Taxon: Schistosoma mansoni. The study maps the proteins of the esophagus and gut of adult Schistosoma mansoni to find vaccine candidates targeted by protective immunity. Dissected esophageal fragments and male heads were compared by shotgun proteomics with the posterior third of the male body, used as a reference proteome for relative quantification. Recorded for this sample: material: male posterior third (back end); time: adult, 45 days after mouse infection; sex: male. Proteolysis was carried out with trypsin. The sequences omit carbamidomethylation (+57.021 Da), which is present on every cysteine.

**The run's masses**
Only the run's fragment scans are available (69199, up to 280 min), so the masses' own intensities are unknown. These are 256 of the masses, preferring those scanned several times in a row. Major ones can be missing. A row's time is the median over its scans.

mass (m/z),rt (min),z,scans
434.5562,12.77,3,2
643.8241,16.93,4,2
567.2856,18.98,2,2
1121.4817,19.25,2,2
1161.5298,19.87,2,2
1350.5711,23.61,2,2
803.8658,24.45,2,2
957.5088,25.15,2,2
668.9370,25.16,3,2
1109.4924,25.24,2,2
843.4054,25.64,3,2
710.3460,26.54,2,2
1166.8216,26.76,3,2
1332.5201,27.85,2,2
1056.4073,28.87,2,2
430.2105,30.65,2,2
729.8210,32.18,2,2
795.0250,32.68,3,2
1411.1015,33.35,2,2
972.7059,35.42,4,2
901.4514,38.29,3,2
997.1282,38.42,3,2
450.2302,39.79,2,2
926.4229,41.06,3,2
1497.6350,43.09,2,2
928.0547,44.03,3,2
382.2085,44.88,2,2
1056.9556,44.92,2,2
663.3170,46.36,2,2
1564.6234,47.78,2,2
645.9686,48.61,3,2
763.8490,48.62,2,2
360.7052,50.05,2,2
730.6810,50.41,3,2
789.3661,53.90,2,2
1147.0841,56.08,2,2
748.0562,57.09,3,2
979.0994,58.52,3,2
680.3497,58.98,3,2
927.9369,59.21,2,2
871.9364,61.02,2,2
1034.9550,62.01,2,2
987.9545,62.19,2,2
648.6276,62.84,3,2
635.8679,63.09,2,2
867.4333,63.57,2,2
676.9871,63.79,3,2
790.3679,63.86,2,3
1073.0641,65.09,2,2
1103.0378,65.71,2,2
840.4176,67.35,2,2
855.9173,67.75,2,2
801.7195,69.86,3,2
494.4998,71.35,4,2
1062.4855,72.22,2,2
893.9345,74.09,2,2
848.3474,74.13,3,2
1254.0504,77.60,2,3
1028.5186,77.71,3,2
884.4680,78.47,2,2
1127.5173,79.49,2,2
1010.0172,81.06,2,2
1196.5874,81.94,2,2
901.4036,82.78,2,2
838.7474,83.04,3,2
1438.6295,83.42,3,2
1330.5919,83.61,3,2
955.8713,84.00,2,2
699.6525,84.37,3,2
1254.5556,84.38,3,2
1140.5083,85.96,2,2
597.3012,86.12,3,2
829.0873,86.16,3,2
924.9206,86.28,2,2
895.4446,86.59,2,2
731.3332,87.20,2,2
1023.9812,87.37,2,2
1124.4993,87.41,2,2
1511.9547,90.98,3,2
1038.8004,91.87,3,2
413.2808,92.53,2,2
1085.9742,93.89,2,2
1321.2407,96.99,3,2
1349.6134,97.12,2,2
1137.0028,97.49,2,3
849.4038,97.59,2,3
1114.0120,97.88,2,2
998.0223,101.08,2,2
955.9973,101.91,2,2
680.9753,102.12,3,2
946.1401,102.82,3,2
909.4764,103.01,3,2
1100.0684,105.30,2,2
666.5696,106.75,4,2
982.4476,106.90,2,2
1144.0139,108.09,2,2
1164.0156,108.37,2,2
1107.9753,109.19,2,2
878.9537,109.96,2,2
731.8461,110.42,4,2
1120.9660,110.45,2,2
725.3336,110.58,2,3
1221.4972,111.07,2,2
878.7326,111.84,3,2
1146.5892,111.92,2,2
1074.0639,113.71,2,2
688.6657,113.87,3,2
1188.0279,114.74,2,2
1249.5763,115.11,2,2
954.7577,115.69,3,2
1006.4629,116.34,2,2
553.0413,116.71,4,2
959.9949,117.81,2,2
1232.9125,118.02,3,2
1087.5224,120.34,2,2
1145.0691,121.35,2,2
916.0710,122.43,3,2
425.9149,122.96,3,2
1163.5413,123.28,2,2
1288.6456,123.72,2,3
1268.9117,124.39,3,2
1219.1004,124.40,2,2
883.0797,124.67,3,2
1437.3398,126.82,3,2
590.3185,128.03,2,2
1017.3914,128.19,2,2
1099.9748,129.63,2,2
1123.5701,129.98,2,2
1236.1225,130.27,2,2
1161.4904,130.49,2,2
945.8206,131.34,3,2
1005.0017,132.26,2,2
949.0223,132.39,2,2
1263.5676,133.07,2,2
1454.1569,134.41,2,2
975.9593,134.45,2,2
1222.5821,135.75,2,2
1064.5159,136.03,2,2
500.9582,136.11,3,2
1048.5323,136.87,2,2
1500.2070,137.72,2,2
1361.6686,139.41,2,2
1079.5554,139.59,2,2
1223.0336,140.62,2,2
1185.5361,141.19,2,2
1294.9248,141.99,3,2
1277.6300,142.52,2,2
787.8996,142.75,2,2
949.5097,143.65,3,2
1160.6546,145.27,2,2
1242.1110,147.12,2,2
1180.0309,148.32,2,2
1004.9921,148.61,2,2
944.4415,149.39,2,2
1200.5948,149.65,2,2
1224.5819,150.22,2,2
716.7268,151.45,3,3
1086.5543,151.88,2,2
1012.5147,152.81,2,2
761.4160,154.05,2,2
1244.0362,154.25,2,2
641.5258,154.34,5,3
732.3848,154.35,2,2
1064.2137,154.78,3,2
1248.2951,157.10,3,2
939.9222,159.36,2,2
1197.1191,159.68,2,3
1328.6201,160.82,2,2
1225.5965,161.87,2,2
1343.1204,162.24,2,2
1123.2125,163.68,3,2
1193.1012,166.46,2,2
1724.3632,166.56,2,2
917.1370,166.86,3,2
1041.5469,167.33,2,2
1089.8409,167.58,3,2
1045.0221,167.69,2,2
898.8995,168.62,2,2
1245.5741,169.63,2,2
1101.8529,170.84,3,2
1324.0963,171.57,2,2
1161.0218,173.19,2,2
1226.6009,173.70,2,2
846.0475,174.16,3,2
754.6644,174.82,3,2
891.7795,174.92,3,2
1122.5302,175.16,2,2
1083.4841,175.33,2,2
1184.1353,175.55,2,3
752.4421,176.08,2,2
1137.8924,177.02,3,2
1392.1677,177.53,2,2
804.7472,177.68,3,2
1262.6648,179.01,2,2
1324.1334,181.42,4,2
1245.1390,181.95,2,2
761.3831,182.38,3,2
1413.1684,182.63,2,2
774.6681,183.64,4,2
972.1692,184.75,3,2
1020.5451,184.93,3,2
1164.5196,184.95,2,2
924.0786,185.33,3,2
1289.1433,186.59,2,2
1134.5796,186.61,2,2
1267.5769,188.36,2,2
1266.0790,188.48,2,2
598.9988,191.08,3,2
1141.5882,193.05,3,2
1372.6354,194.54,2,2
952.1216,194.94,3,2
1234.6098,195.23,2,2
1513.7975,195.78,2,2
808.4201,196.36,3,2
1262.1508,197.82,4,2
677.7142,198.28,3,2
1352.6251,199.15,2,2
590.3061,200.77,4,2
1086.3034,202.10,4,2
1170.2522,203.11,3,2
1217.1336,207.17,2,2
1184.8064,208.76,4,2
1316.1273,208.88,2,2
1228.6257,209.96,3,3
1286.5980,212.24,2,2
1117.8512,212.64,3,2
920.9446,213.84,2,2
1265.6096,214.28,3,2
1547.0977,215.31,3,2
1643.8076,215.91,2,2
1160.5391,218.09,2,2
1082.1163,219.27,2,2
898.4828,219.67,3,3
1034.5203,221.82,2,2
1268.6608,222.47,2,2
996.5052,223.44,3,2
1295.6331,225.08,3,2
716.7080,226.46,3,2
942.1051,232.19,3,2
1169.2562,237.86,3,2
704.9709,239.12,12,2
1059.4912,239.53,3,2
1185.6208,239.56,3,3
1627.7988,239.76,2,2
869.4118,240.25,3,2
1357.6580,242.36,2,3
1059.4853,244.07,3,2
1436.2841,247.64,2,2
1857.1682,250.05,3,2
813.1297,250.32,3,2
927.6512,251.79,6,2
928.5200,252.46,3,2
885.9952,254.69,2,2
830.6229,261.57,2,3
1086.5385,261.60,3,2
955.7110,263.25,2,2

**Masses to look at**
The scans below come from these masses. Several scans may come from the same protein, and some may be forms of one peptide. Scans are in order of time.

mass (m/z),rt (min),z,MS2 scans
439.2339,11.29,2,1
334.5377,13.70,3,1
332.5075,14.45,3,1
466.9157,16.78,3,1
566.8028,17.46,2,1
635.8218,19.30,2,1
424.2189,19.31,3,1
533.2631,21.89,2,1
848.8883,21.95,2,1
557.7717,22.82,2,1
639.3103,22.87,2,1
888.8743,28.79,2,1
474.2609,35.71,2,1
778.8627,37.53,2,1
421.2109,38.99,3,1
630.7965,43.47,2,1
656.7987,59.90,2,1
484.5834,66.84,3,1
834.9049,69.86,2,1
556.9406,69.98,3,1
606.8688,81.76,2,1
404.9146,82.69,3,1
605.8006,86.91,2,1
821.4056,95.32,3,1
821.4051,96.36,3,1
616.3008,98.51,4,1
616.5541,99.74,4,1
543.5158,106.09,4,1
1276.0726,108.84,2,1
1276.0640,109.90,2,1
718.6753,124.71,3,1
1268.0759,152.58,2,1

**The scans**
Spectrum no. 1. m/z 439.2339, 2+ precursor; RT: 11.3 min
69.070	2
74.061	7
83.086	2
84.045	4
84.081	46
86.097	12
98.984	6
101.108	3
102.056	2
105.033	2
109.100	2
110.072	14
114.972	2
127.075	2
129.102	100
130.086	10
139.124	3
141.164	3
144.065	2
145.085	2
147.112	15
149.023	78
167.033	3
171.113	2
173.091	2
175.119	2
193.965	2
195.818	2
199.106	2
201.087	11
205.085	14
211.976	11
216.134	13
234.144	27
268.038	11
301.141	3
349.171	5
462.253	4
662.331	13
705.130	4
Annotation:
147.11,y1 +K
234.14,y2 +S
349.17,y3 +D
462.25,y4 +L
662.33,y6 +AE
216.13,b2 +SK
129.10,y1-H2O
130.09,y1-NH3
199.11,b2-NH3
84.05,E-H2O immonium
84.08,K-NH3 immonium
86.10,L/I immonium
101.11,K immonium
102.06,E immonium
Shortlist:
- SKAELDSK (very likely)
Source protein: LTD domain-containing protein (A0A5K4FFR4)

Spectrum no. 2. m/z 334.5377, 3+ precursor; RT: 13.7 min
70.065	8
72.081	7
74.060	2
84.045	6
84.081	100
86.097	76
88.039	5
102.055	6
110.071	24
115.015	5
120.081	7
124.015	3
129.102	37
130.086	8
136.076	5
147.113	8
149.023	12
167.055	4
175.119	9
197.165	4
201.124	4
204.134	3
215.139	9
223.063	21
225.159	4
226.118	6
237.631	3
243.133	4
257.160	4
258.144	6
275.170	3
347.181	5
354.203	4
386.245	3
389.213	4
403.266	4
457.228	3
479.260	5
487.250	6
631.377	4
Annotation:
147.11,y1 +K
74.06,y1 2+
275.17,y2 +Q
403.27,y3 +K
631.38,y5 +LD
129.10,y1-H2O
130.09,y1-NH3
257.16,y2-H2O
258.14,y2-NH3
225.16,b2-NH3
354.20,b3-NH3
84.05,E-H2O immonium
84.08,K-NH3 immonium
86.10,L/I immonium
88.04,D immonium
102.06,E immonium
Shortlist:
- KLELDKQK (near certain)
Source protein: LTD domain-containing protein (A0A5K4FFR4)

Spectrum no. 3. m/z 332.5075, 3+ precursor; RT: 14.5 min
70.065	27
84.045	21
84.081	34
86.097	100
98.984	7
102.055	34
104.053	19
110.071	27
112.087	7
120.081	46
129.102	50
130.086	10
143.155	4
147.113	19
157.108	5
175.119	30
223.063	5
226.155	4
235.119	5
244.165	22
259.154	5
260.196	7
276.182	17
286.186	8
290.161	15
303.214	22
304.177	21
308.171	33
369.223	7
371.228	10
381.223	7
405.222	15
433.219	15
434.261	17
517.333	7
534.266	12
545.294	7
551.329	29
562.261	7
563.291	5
Annotation:
175.12,y1 +R
303.21,y2 +K
563.29,y4 +EM
304.18,b2 +RF
433.22,b3 +E
562.26,b4 +E
157.11,y1-H2O
286.19,y2-NH3
276.18,a2
405.22,a3
534.27,a4
84.05,E-H2O immonium
84.08,K-NH3 immonium
102.06,E immonium
104.05,M immonium
112.09,R-NH3 immonium
120.08,F immonium
Shortlist:
- RFEEMKR (near certain)
Source protein: LTD domain-containing protein (A0A5K4FFR4)

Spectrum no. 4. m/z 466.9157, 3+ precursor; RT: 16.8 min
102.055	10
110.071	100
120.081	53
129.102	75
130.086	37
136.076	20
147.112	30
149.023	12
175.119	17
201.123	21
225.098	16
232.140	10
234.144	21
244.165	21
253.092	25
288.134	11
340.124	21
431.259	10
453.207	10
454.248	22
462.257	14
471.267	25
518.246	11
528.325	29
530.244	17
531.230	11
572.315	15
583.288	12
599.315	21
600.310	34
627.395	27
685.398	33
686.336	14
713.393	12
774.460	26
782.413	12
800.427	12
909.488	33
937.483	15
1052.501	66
Annotation:
147.11,y1 +K
234.14,y2 +S
462.26,y4 +DL
599.32,y5 +H
471.27,b4
600.31,b5 +E
713.39,b6 +L
800.43,b7 +S
937.48,b8 +H
1052.50,b9 +D
129.10,y1-H2O
130.09,y1-NH3
583.29,b5-NH3
782.41,b7-H2O
518.25,b9-NH3 2+
572.32,a5
685.40,a6
909.49,a8
201.12,internal LS
225.10,internal SH
253.09,internal HD
340.12,internal SHD
453.21,internal LSHD
102.06,E immonium
110.07,H immonium
Shortlist:
- KRADELSHDLSK (near certain)
Source protein: LTD domain-containing protein (A0A5K4FFR4)

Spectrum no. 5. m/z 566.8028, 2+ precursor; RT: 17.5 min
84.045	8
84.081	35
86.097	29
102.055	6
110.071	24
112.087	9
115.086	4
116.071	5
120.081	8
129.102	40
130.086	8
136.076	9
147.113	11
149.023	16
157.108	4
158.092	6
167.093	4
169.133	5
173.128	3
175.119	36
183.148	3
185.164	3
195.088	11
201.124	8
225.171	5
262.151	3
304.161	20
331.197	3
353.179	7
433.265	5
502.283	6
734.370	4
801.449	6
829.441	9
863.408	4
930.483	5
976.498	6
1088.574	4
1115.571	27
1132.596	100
Annotation:
175.12,y1 +R
304.16,y2 +E
734.37,y6
863.41,y7 +Q[Deamidated]
976.50,y8 +I
829.44,b7
157.11,y1-H2O
158.09,y1-NH3
801.45,a7
1132.60,parent
84.05,E-H2O immonium
86.10,L/I immonium
102.06,E immonium
112.09,R-NH3 immonium
Shortlist:
- RIQ[Deamidated]TVTEER (near certain)
Source protein: LTD domain-containing protein (A0A5K4FFR4)

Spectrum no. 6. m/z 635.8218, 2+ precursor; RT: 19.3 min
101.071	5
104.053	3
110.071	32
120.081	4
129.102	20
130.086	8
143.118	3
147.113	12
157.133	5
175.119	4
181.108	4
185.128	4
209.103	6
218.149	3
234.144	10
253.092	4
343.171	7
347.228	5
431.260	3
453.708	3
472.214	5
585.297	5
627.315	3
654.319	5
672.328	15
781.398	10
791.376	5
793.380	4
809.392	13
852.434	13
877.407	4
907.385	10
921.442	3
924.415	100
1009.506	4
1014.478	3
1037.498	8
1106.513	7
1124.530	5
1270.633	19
Relative to scan 4, the neutral mass is about 128.10 Da lighter. Recurring here: that scan's y1 and y2. Moved by the same mass: scan 4's b4 to 343.17 (b3 here), b5 to 472.21 (b4 here), b6 to 585.30 (b5 here), b7 to 672.33 (b6 here), b8 to 809.39 (b7 here).
Annotation:
147.11,y1 +K
234.14,y2 +S
347.23,y3 +L
343.17,b3 +RAD
472.21,b4 +E
585.30,b5 +L
672.33,b6 +S
809.39,b7 +H
924.42,b8 +D
1037.50,b9 +L
1124.53,b10 +S
129.10,y1-H2O
130.09,y1-NH3
654.32,b6-H2O
791.38,b7-H2O
907.39,b8-NH3
453.71,b8-H2O 2+
1106.51,b10-H2O
781.40,a7
1009.51,a9
1270.63,parent
253.09,internal HD
110.07,H immonium
Shortlist:
- RADELSHDLSK (near certain)
Source protein: LTD domain-containing protein (A0A5K4FFR4)

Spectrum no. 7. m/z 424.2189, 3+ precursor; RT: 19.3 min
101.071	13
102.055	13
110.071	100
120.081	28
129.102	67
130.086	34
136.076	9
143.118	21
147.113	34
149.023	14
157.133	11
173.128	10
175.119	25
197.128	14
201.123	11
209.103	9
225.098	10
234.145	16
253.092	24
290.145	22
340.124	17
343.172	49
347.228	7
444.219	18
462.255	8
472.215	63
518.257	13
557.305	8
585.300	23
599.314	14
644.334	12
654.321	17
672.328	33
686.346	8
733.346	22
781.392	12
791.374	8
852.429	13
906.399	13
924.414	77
Same neutral mass as scan 6, at another charge and at about the same time. Shared peaks include that scan's b3, b4, b5, b6, b8, y1, y2 and y3.
Annotation:
147.11,y1 +K
234.15,y2 +S
347.23,y3 +L
462.26,y4 +D
599.31,y5 +H
686.35,y6 +S
343.17,b3 +RAD
472.22,b4 +E
585.30,b5 +L
672.33,b6 +S
924.41,b8 +HD
129.10,y1-H2O
130.09,y1-NH3
654.32,b6-H2O
791.37,b7-H2O
906.40,b8-H2O
444.22,a4
557.31,a5
644.33,a6
173.13,internal LS-CO
201.12,internal LS
225.10,internal SH
253.09,internal HD
340.12,internal SHD
102.06,E immonium
110.07,H immonium
Shortlist:
- RADELSHDLSK (near certain)
Source protein: LTD domain-containing protein (A0A5K4FFR4)

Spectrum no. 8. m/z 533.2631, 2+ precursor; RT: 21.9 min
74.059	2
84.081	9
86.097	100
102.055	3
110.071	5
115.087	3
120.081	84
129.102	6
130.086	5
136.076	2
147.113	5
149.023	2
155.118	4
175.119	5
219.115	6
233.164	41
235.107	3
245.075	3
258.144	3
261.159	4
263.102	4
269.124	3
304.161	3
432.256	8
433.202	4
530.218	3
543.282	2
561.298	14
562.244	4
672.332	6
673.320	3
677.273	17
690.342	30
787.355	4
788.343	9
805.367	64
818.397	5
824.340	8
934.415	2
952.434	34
Annotation:
147.11,y1 +K
432.26,y3 +RE
561.30,y4 +E
690.34,y5 +E
805.37,y6 +D
952.43,y7 +F
261.16,b2 +LF
129.10,y1-H2O
130.09,y1-NH3
258.14,y2-H2O
543.28,y4-H2O
672.33,y5-H2O
673.32,y5-NH3
787.36,y6-H2O
788.34,y6-NH3
233.16,a2
235.11,internal FD-CO
245.08,internal DE
263.10,internal FD
530.22,internal DEER
84.08,K-NH3 immonium
86.10,L/I immonium
102.06,E immonium
120.08,F immonium
Shortlist:
- LFDEEREK (near certain)
Source protein: LTD domain-containing protein (A0A5K4FFR4)

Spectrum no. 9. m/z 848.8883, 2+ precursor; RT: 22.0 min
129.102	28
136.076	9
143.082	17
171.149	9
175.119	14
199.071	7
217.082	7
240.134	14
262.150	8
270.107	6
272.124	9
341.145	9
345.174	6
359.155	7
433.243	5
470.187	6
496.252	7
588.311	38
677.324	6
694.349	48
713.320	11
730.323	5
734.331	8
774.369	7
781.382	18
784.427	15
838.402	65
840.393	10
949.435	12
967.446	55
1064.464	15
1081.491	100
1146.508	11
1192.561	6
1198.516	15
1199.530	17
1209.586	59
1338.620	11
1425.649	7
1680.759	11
Annotation:
175.12,y1 +R
262.15,y2 +S
496.25,y4 +SF
694.35,y6 +PT
781.38,y7 +S
838.40,y8 +G
967.45,y9 +E
1081.49,y10 +N
1209.59,y11 +K
1338.62,y12 +E
1425.65,y13 +S
143.08,b2 +AA
272.12,b3 +E
359.16,b4 +S
730.32,b7 +EKN
677.32,y6-NH3
949.44,y9-H2O
1064.46,y10-NH3
1192.56,y11-NH3
341.15,b4-H2O
470.19,b5-H2O
199.07,internal ES-H2O
217.08,internal ES
345.17,internal SEK
Shortlist:
- AAESEKNEGSPTSFSR (near certain)
Source protein: LTD domain-containing protein (A0A5K4FFR4)

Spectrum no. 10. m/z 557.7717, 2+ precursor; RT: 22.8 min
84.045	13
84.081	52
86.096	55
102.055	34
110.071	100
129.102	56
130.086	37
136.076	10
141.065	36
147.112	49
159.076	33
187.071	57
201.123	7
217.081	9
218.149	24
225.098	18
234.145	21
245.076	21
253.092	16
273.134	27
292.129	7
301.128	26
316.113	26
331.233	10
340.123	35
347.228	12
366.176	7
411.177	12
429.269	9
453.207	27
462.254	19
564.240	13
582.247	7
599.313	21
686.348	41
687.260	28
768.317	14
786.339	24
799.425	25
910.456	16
Relative to scan 6, this peptide measures about 156.10 Da lighter. Shared peaks include scan 6's y1, y2 and y3. Shifted by that mass: that scan's b3 to 187.07 (b2 here), b4 to 316.11 (b3 here), b8 to 768.32 (b7 here).
Annotation:
147.11,y1 +K
234.15,y2 +S
347.23,y3 +L
462.25,y4 +D
599.31,y5 +H
686.35,y6 +S
799.43,y7 +L
187.07,b2 +AD
316.11,b3 +E
768.32,b7
129.10,y1-H2O
130.09,y1-NH3
910.46,y8-H2O
159.08,a2
201.12,internal LS
217.08,internal DE-CO
225.10,internal SH
245.08,internal DE
253.09,internal HD
340.12,internal SHD
366.18,internal HDL
453.21,internal LSHD
84.05,E-H2O immonium
84.08,K-NH3 immonium
86.10,L/I immonium
102.06,E immonium
110.07,H immonium
Shortlist:
- ADELSHDLSK (near certain)
Source protein: LTD domain-containing protein (A0A5K4FFR4)

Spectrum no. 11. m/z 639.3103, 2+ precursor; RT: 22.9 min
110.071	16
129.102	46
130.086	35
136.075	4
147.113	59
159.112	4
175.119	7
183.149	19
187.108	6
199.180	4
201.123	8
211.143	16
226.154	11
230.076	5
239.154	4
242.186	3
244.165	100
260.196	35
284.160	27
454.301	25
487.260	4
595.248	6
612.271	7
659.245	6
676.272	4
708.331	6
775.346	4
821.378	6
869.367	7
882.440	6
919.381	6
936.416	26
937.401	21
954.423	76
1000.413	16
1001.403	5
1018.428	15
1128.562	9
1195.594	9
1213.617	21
Annotation:
147.11,y1 +K
260.20,y2 +I
676.27,b5
1018.43,b8 +LND
129.10,y1-H2O
130.09,y1-NH3
242.19,y2-H2O
612.27,b5-CH4SO
659.25,b5-NH3
954.42,b8-CH4SO
1000.41,b8-H2O
1001.40,b8-NH3
Shortlist:
- QM[Oxidation]RDELNDIK (very likely)
Source protein: LTD domain-containing protein (A0A5K4FFR4)

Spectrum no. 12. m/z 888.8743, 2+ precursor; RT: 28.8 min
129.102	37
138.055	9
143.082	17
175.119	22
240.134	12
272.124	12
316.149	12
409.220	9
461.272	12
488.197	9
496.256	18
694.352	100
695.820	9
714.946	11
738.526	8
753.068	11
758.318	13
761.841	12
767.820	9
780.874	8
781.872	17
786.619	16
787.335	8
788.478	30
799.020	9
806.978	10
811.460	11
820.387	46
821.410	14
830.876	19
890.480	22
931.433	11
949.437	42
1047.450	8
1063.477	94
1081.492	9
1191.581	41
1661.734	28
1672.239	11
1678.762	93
Relative to scan 9, this peptide measures about 79.97 Da heavier. Shared peaks include that scan's b2, b3, y1, y4 and y6.
Annotation:
175.12,y1 +R
409.22,y3 +FS
496.26,y4 +S
694.35,y6 +PT
143.08,b2 +AA
272.12,b3 +E
488.20,b5 +SE
820.39,y8-H3PO4
949.44,y9-H3PO4
1063.48,y10-H3PO4
1191.58,y11-H3PO4
Shortlist:
- AAESEKNEGS[Phospho]PTSFSR (near certain)
Source protein: LTD domain-containing protein (A0A5K4FFR4)

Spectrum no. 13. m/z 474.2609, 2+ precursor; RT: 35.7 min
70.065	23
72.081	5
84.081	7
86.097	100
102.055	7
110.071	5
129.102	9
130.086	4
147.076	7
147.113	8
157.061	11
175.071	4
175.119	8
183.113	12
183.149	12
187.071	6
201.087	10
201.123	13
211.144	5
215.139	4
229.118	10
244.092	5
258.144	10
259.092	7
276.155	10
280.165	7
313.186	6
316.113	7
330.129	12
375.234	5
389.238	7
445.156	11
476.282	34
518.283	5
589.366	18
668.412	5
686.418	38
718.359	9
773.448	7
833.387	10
Annotation:
175.12,y1 +R
375.23,y3 +IS
476.28,y4 +T
589.37,y5 +L
686.42,y6 +P
773.45,y7 +S
175.07,b2 +SS
668.41,y6-H2O
157.06,b2-H2O
244.09,b3-H2O
147.08,a2
183.11,internal IS-H2O
183.15,internal PL-CO
201.12,internal IS
211.14,internal PL
215.14,internal LT
70.07,P immonium
86.10,L/I immonium
Shortlist:
- SSSPLTISR (near certain)
Source protein: LTD domain-containing protein (A0A5K4FFR4)
Probably mixed in: LDAEEIEK (2+, m/z 473.74): y1 147.11, b2 229.12, y2 276.16, y3 389.24, y4 518.28, y6 718.36, y7 833.39

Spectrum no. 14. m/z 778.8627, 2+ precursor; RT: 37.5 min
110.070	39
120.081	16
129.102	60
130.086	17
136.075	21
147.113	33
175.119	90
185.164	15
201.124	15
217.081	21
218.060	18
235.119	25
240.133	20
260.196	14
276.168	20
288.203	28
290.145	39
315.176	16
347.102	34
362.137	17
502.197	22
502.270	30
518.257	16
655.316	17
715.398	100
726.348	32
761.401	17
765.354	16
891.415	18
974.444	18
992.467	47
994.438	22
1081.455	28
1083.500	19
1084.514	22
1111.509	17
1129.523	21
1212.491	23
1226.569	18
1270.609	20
Annotation:
175.12,y1 +R
290.15,y2 +D
518.26,y4 +LN[Deamidated]
655.32,y5 +H
726.35,y6 +A
1083.50,y9 +DEL
217.08,b2 +SE
110.07,H immonium
Shortlist:
- SEEKDELAHLN[Deamidated]DR (near certain)
Source protein: LTD domain-containing protein (A0A5K4FFR4)

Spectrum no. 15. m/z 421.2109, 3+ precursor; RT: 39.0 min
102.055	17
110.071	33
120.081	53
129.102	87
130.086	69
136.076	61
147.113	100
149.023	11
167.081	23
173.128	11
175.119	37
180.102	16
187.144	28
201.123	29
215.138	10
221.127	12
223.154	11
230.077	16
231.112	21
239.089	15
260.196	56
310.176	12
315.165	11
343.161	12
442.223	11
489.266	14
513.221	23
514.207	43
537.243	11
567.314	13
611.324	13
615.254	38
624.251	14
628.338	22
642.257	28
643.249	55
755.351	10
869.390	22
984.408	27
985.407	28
Annotation:
147.11,y1 +K
260.20,y2 +I
489.27,y4 +ND
129.10,y1-H2O
130.09,y1-NH3
513.22,b4-H2O
514.21,b4-NH3
642.26,b5-H2O
643.25,b5-NH3
755.35,b6-H2O
869.39,b7-H2O
984.41,b8-H2O
985.41,b8-NH3
230.08,internal ND
343.16,internal LND
102.06,E immonium
Shortlist:
- QMRDELNDIK (very likely)
Source protein: LTD domain-containing protein (A0A5K4FFR4)

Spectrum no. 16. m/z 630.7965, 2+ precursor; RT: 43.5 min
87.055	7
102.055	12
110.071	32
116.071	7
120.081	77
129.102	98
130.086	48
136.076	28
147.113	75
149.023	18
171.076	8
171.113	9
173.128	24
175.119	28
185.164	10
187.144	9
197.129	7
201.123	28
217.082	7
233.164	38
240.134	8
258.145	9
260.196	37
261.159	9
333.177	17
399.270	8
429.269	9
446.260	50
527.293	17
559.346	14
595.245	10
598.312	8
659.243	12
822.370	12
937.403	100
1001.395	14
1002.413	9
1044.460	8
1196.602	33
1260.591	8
Against scan 11, the neutral mass is about 17.03 Da lighter. The peaks in common include scan 11's y1 and y2. Moved by the same mass: that scan's b5 to 659.24, b8 to 1001.40.
Annotation:
147.11,y1 +K
260.20,y2 +I
659.24,b5
1001.40,b8 +LND
129.10,y1-H2O
130.09,y1-NH3
595.25,b5-CH4SO
822.37,b7-CH4SO
937.40,b8-CH4SO
1260.59,parent
87.06,N immonium
102.06,E immonium
Shortlist:
- [Gln->pyro-Glu]-QM[Oxidation]RDELNDIK (very likely)
Source protein: LTD domain-containing protein (A0A5K4FFR4)

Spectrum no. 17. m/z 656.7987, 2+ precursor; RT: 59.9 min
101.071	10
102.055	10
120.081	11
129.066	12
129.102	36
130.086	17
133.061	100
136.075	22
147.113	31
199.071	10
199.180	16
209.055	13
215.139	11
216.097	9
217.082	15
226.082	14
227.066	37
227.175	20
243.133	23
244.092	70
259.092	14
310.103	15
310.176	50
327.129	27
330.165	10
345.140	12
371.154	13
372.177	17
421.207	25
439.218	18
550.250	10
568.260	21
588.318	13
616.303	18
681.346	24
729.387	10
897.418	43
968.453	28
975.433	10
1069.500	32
Annotation:
147.11,y1 +K
310.18,y2 +Y
439.22,y3 +E
568.26,y4 +E
681.35,y5 +L
897.42,y7 +SE
968.45,y8 +A
1069.50,y9 +T
244.09,b2 +DQ
345.14,b3 +T
129.10,y1-H2O
130.09,y1-NH3
421.21,y3-H2O
550.25,y4-H2O
226.08,b2-H2O
227.07,b2-NH3
327.13,b3-H2O
216.10,a2
199.07,internal SE-H2O
215.14,internal EL-CO
217.08,internal SE
243.13,internal EL
259.09,internal EE
330.17,internal SEL
372.18,internal ELE
101.07,Q immonium
102.06,E immonium
136.08,Y immonium
Shortlist:
- DQTASELEEYK (near certain)
Source protein: LTD domain-containing protein (A0A5K4FFR4)

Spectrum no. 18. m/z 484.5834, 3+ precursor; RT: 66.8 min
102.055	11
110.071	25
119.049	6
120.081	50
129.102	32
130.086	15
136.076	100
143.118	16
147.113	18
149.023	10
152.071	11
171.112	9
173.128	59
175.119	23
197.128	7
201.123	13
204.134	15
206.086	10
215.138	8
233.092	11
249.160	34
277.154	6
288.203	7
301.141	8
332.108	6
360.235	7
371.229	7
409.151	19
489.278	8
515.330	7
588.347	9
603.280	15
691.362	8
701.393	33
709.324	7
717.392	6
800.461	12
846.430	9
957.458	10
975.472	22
Annotation:
147.11,y1 +K
360.24,y3 +GR
489.28,y4 +E
588.35,y5 +V
717.39,y6 +E
846.43,y7 +E
975.47,y8 +E
201.12,b2 +SL
129.10,y1-H2O
130.09,y1-NH3
957.46,y8-H2O
173.13,a2
249.16,internal LY-CO
277.15,internal LY
102.06,E immonium
136.08,Y immonium
Shortlist:
- SLYIEEEVEGRK (near certain)
Source protein: LTD domain-containing protein (A0A5K4FFR4)

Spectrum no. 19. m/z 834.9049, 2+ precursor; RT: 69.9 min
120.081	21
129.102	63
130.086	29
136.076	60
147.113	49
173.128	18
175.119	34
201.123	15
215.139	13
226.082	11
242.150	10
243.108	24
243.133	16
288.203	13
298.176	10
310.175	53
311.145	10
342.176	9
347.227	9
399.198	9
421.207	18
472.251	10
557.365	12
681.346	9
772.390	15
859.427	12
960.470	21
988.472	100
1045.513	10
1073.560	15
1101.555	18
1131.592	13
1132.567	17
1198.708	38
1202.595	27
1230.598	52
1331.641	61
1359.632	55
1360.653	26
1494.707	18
Relative to scan 17, this peptide measures about 356.21 Da heavier. Recurring here: that scan's y1, y2 and y5.
Annotation:
147.11,y1 +K
310.18,y2 +Y
681.35,y5 +LEE
201.12,b2 +SI
472.25,b4 +RD
772.39,b7 +QTA
859.43,b8 +S
988.47,b9 +E
1101.56,b10 +L
1230.60,b11 +E
1359.63,b12 +E
129.10,y1-H2O
130.09,y1-NH3
421.21,y3-H2O
173.13,a2
960.47,a9
1073.56,a10
1202.60,a11
1331.64,a12
215.14,internal EL-CO
243.13,internal EL
136.08,Y immonium
Shortlist:
- SIRDQTASELEEYK (near certain)
Source protein: LTD domain-containing protein (A0A5K4FFR4)

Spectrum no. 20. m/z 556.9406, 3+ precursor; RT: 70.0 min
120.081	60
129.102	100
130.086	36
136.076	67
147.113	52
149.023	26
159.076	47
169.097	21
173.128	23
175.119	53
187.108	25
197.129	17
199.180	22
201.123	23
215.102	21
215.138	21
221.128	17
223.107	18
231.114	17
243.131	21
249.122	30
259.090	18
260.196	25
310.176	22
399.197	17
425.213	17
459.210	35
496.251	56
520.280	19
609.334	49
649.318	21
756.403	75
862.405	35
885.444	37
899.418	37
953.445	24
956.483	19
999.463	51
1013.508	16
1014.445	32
The same neutral mass as scan 19, at another charge and at about the same time. Shared peaks include that scan's b2, y1 and y2.
Annotation:
147.11,y1 +K
310.18,y2 +Y
201.12,b2 +SI
129.10,y1-H2O
130.09,y1-NH3
173.13,a2
136.08,Y immonium
Shortlist:
- SIRDQTASELEEYK (toss-up)
Source protein: LTD domain-containing protein (A0A5K4FFR4), if the peptide is right
Probably mixed in: TGAEFIASYR (2+, m/z 557.78): b2 159.08, y1 175.12, y3 425.21, y4 496.25, y5 609.33, y6 756.40, y7 885.44, y8 956.48, y9 1013.51

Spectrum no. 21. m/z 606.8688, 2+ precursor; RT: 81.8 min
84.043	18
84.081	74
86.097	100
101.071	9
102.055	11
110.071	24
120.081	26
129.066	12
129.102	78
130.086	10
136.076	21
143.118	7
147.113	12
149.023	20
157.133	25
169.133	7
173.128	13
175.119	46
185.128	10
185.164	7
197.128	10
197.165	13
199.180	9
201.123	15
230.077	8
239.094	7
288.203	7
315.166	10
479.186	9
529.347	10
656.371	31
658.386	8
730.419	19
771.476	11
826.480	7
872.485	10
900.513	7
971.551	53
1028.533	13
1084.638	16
Annotation:
175.12,y1 +R
529.35,y4 +LLQ
658.39,y5 +E
771.48,y6 +L
900.51,y7 +E
971.55,y8 +A
1084.64,y9 +I
84.04,E-H2O immonium
84.08,K-NH3 immonium
86.10,L/I immonium
101.07,Q immonium
102.06,E immonium
Shortlist:
- KIAELELLQR (near certain)
Source protein: LTD domain-containing protein (A0A5K4FFR4)

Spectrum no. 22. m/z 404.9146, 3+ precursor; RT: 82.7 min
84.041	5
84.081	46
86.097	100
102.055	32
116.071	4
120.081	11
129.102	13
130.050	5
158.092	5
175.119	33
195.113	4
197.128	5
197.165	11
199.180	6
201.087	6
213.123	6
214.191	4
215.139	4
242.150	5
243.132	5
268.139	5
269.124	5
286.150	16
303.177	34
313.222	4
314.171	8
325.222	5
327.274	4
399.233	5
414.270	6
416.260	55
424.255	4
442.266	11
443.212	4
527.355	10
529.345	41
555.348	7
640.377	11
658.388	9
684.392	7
The same neutral mass as scan 21, in a different charge state. Recurring here: that scan's y1, y4 and y5.
Annotation:
175.12,y1 +R
303.18,y2 +Q
416.26,y3 +L
529.35,y4 +L
658.39,y5 +E
313.22,b3 +KIA
442.27,b4 +E
555.35,b5 +L
684.39,b6 +E
158.09,y1-NH3
286.15,y2-NH3
640.38,y5-H2O
424.26,b4-H2O
213.12,b4-NH3 2+
214.19,a2
414.27,a4
527.36,a5
201.09,internal AE
215.14,internal EL-CO
242.15,internal LQ
243.13,internal EL
314.17,internal IAE
443.21,internal AELE
84.08,K-NH3 immonium
86.10,L/I immonium
102.06,E immonium
Shortlist:
- KIAELELLQR (near certain)
Source protein: LTD domain-containing protein (A0A5K4FFR4)

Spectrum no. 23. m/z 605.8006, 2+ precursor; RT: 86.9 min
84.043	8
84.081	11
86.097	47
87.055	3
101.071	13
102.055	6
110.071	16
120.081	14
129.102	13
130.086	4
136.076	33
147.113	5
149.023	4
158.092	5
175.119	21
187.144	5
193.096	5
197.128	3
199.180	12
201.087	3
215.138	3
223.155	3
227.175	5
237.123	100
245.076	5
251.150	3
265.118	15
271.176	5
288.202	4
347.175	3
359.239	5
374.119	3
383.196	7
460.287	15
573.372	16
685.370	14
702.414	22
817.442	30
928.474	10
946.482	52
Annotation:
175.12,y1 +R
288.20,y2 +L
359.24,y3 +A
460.29,y4 +T
573.37,y5 +I
702.41,y6 +E
817.44,y7 +D
946.48,y8 +E
265.12,b2 +TY
158.09,y1-NH3
271.18,y2-NH3
928.47,y8-H2O
237.12,a2
187.14,internal IT-CO
197.13,internal IT-H2O
215.14,internal IT
245.08,internal ED
374.12,internal EDE
84.04,E-H2O immonium
86.10,L/I immonium
102.06,E immonium
136.08,Y immonium
Shortlist:
- TYEDEITALR (near certain)
Source protein: LTD domain-containing protein (A0A5K4FFR4)

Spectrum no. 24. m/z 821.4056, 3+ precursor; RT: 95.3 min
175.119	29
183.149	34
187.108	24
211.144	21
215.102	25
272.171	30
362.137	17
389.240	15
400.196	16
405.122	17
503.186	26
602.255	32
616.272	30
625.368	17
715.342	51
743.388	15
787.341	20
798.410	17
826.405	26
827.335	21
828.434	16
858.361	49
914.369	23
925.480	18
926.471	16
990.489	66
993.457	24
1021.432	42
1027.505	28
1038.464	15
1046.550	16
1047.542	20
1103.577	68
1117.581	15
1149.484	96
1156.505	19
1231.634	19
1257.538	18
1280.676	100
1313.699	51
Annotation:
389.24,y3 +LEK
625.37,y5 +HV
990.49,y8 +SDY
1103.58,y9 +L
1313.70,y11 +PL
787.34,b6
858.36,b7 +A
1021.43,b8 +Y
1149.48,b9 +Q
400.20,internal YHV
503.19,internal SDYH
Shortlist:
- YKQDHDAYQPLLSDYHVLEK (very likely)
Source protein: LTD domain-containing protein (A0A5K4FFR4)

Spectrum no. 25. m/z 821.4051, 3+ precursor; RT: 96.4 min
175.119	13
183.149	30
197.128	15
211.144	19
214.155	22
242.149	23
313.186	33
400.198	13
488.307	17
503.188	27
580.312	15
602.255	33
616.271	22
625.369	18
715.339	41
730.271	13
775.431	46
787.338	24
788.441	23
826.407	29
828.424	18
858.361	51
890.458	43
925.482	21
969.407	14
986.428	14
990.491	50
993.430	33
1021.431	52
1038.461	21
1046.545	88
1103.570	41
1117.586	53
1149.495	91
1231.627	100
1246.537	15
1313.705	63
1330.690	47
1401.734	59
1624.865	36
Same precursor as scan 24. Recurring here: that scan's b6, b7, b8, b9, y5, y8, y9 and y11.
Annotation:
488.31,y4
625.37,y5 +H
313.19,y5 2+
788.44,y6 +Y
990.49,y8 +SD
1103.57,y9 +L
1313.71,y11 +PL
787.34,b6
858.36,b7 +A
1021.43,b8 +Y
1149.50,b9 +Q
1246.54,b10 +P
400.20,internal YHV
503.19,internal SDYH
Shortlist:
- YKQDHDAYQPLLSDYHVLEK (near certain)
Source protein: LTD domain-containing protein (A0A5K4FFR4)
Probably mixed in: QLAVNAGVDSTELVAR (2+, m/z 821.94): y1 175.12, b2 242.15, y7 775.43, y8 890.46, y10 1046.55, y11 1117.59, y12 1231.63, y13 1330.69, y14 1401.73

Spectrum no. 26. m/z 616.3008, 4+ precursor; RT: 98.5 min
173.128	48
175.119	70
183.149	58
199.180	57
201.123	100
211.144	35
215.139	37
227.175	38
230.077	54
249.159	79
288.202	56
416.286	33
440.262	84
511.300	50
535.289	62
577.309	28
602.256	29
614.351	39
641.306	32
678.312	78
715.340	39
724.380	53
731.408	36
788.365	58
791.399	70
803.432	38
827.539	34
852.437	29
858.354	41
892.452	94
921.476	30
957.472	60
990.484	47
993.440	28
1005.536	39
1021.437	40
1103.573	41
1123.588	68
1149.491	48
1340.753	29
Same neutral mass as scan 25, at another charge, but 2 min later. The peaks in common include scan 25's b8, b9, y8 and y9.
Annotation:
990.48,y8
1103.57,y9 +L
1021.44,b8
1149.49,b9 +Q
993.44,a8
Shortlist:
- YKQDHDAYQPLLSDYHVLEK (toss-up)
Source protein: LTD domain-containing protein (A0A5K4FFR4), if the peptide is right

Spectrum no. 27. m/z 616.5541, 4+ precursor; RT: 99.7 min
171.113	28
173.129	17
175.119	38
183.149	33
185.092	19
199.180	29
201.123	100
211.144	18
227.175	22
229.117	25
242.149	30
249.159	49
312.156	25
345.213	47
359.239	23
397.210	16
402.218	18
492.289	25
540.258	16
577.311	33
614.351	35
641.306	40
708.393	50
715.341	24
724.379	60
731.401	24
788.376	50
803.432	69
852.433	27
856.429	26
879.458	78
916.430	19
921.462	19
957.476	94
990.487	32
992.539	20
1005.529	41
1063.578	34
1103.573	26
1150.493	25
Annotation:
990.49,y8
1103.57,y9 +L
402.22,b3-H2O
Shortlist:
- YKQDHDAYQPLLSDYHVLEK picked at isotope +1 (long shot)
Source protein: LTD domain-containing protein (A0A5K4FFR4), if the peptide is right

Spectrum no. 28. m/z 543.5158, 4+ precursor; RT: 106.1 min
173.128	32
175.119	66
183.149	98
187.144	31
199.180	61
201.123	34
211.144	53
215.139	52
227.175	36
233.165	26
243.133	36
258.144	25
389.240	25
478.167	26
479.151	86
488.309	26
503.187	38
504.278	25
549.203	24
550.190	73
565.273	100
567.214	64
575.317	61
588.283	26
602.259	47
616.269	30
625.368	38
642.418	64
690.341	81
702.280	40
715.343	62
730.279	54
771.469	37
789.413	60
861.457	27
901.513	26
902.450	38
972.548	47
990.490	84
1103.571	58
Against scan 25, the neutral mass is about 291.16 Da lighter. Recurring here: scan 25's y4, y5, y8 and y9. Shifted by that mass: scan 25's b7 to 567.21 (b5 here), b8 to 730.28 (b6 here).
Annotation:
389.24,y3 +LEK
488.31,y4 +V
625.37,y5 +H
990.49,y8 +SDY
1103.57,y9 +L
567.21,b5
730.28,b6 +Y
258.14,y2-H2O
478.17,b4-H2O
479.15,b4-NH3
549.20,b5-H2O
550.19,b5-NH3
702.28,a6
503.19,internal SDYH
Shortlist:
- QDHDAYQPLLSDYHVLEK (very likely)
Source protein: LTD domain-containing protein (A0A5K4FFR4)

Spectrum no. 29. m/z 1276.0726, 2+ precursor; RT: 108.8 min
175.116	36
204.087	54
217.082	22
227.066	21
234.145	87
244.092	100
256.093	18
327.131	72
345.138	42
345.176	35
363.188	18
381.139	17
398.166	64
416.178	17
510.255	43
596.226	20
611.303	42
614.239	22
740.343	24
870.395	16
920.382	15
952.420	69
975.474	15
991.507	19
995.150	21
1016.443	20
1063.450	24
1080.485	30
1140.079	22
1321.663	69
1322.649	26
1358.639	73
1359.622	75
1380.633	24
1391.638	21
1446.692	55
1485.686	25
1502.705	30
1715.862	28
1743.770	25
Annotation:
234.15,y2 +SK
363.19,y3 +E
510.26,y4 +F
611.30,y5 +T
740.34,y6 +E
244.09,b2 +DQ
345.14,b3 +T
416.18,b4 +A
345.18,y3-H2O
952.42,y8-CH4SO
1080.49,y9-CH4SO
1321.66,y11-CH4SO
227.07,b2-NH3
327.13,b3-H2O
398.17,b4-H2O
614.24,b6-H2O
217.08,internal SE
Shortlist:
- DQTASELEEYKIQM[Oxidation]EETFESK (very likely)
Source protein: LTD domain-containing protein (A0A5K4FFR4)

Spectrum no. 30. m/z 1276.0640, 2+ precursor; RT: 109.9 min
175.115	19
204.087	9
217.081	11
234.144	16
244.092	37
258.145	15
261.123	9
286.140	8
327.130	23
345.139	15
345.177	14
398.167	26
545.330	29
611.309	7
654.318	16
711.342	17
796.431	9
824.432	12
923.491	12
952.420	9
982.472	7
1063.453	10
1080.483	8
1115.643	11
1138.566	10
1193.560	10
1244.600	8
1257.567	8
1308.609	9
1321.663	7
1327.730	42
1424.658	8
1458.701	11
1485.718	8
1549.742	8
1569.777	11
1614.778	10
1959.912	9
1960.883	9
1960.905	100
The same precursor as scan 29. Shared peaks include that scan's b2, b3 and y2.
Annotation:
234.14,y2 +SK
1257.57,y10
244.09,b2 +DQ
345.14,b3 +T
345.18,y3-H2O
952.42,y8-CH4SO
1080.48,y9-CH4SO
1193.56,y10-CH4SO
1321.66,y11-CH4SO
327.13,b3-H2O
398.17,b4-H2O
Shortlist:
- DQTASELEEYKIQM[Oxidation]EETFESK (very likely)
Source protein: LTD domain-containing protein (A0A5K4FFR4)

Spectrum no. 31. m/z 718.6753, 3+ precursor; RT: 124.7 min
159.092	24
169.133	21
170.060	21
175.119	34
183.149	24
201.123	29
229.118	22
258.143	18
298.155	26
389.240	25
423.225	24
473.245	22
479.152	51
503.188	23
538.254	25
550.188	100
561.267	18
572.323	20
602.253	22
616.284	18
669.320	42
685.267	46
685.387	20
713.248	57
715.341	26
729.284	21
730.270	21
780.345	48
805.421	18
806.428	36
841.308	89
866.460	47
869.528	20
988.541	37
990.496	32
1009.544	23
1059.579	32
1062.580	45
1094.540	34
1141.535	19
Against scan 28, the neutral mass is about 17.03 Da lighter. Shared peaks include scan 28's y3 and y8. Shifted by that mass: that scan's b5 to 550.19, b6 to 713.25.
Annotation:
389.24,y3 +LEK
990.50,y8
479.15,b4
550.19,b5 +A
713.25,b6 +Y
841.31,b7 +Q
258.14,y2-H2O
503.19,internal SDYH
Shortlist:
- [Gln->pyro-Glu]-QDHDAYQPLLSDYHVLEK (very likely)
Source protein: LTD domain-containing protein (A0A5K4FFR4)

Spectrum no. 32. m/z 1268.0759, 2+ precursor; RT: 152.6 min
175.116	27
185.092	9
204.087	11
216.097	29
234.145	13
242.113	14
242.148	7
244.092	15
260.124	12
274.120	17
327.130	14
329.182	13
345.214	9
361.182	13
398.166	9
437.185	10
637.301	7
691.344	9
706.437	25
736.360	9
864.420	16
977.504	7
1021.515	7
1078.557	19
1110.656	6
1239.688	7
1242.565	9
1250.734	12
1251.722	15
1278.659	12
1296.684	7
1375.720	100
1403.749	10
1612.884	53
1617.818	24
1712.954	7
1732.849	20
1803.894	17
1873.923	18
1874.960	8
Annotation:
234.15,y2 +SK
244.09,b2 +DQ
327.13,b3-H2O
398.17,b4-H2O
216.10,a2
Shortlist:
- DQTASELEEYKIQMEETFESK (toss-up)
Source protein: LTD domain-containing protein (A0A5K4FFR4), if the peptide is right

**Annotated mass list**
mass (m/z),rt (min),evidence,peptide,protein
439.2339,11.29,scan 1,SKAELDSK,LTD domain-containing protein (A0A5K4FFR4)
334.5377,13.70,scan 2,KLELDKQK,LTD domain-containing protein (A0A5K4FFR4)
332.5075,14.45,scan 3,RFEEMKR,LTD domain-containing protein (A0A5K4FFR4)
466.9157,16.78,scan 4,KRADELSHDLSK,LTD domain-containing protein (A0A5K4FFR4)
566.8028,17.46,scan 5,RIQ[Deamidated]TVTEER,LTD domain-containing protein (A0A5K4FFR4)
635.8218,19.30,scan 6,RADELSHDLSK,LTD domain-containing protein (A0A5K4FFR4)
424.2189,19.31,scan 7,RADELSHDLSK,LTD domain-containing protein (A0A5K4FFR4)
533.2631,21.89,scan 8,LFDEEREK,LTD domain-containing protein (A0A5K4FFR4)
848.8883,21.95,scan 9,AAESEKNEGSPTSFSR,LTD domain-containing protein (A0A5K4FFR4)
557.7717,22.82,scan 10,ADELSHDLSK,LTD domain-containing protein (A0A5K4FFR4)
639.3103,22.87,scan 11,QM[Oxidation]RDELNDIK,LTD domain-containing protein (A0A5K4FFR4)
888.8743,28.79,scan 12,AAESEKNEGS[Phospho]PTSFSR,LTD domain-containing protein (A0A5K4FFR4)
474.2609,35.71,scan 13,SSSPLTISR,LTD domain-containing protein (A0A5K4FFR4)
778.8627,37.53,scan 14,SEEKDELAHLN[Deamidated]DR,LTD domain-containing protein (A0A5K4FFR4)
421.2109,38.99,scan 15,QMRDELNDIK,LTD domain-containing protein (A0A5K4FFR4)
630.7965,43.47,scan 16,[Gln->pyro-Glu]-QM[Oxidation]RDELNDIK,LTD domain-containing protein (A0A5K4FFR4)
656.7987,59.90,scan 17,DQTASELEEYK,LTD domain-containing protein (A0A5K4FFR4)
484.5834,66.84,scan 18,SLYIEEEVEGRK,LTD domain-containing protein (A0A5K4FFR4)
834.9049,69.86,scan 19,SIRDQTASELEEYK,LTD domain-containing protein (A0A5K4FFR4)
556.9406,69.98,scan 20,SIRDQTASELEEYK (uncertain),"LTD domain-containing protein (A0A5K4FFR4), if the peptide is right"
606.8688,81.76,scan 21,KIAELELLQR,LTD domain-containing protein (A0A5K4FFR4)
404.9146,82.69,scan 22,KIAELELLQR,LTD domain-containing protein (A0A5K4FFR4)
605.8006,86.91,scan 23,TYEDEITALR,LTD domain-containing protein (A0A5K4FFR4)
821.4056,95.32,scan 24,YKQDHDAYQPLLSDYHVLEK,LTD domain-containing protein (A0A5K4FFR4)
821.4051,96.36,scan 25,YKQDHDAYQPLLSDYHVLEK,LTD domain-containing protein (A0A5K4FFR4)
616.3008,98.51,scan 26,YKQDHDAYQPLLSDYHVLEK (uncertain),"LTD domain-containing protein (A0A5K4FFR4), if the peptide is right"
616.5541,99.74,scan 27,YKQDHDAYQPLLSDYHVLEK picked at isotope +1 (only a guess),"LTD domain-containing protein (A0A5K4FFR4), if the peptide is right"
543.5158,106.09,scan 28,QDHDAYQPLLSDYHVLEK,LTD domain-containing protein (A0A5K4FFR4)
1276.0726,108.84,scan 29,DQTASELEEYKIQM[Oxidation]EETFESK,LTD domain-containing protein (A0A5K4FFR4)
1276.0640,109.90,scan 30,DQTASELEEYKIQM[Oxidation]EETFESK,LTD domain-containing protein (A0A5K4FFR4)
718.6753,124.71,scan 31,[Gln->pyro-Glu]-QDHDAYQPLLSDYHVLEK,LTD domain-containing protein (A0A5K4FFR4)
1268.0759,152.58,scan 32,DQTASELEEYKIQMEETFESK (uncertain),"LTD domain-containing protein (A0A5K4FFR4), if the peptide is right"

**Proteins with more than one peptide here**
- Scans 1, 2, 3, 4, 5, 6, 7, 8, 9, 10, 11, 12, 13, 14, 15, 16, 17, 18, 19, 21, 22, 23, 24, 25, 28, 29, 30 and 31: 20 peptides of LTD domain-containing protein (A0A5K4FFR4). These scans cover residues 10-25, 50-71, 81-88, 92-100, 110-119, 130-147, 174-200, 229-236, 241-252, 266-289 and 316-337 of its 593 residues. Scans 20, 26, 27 and 32 may belong here too.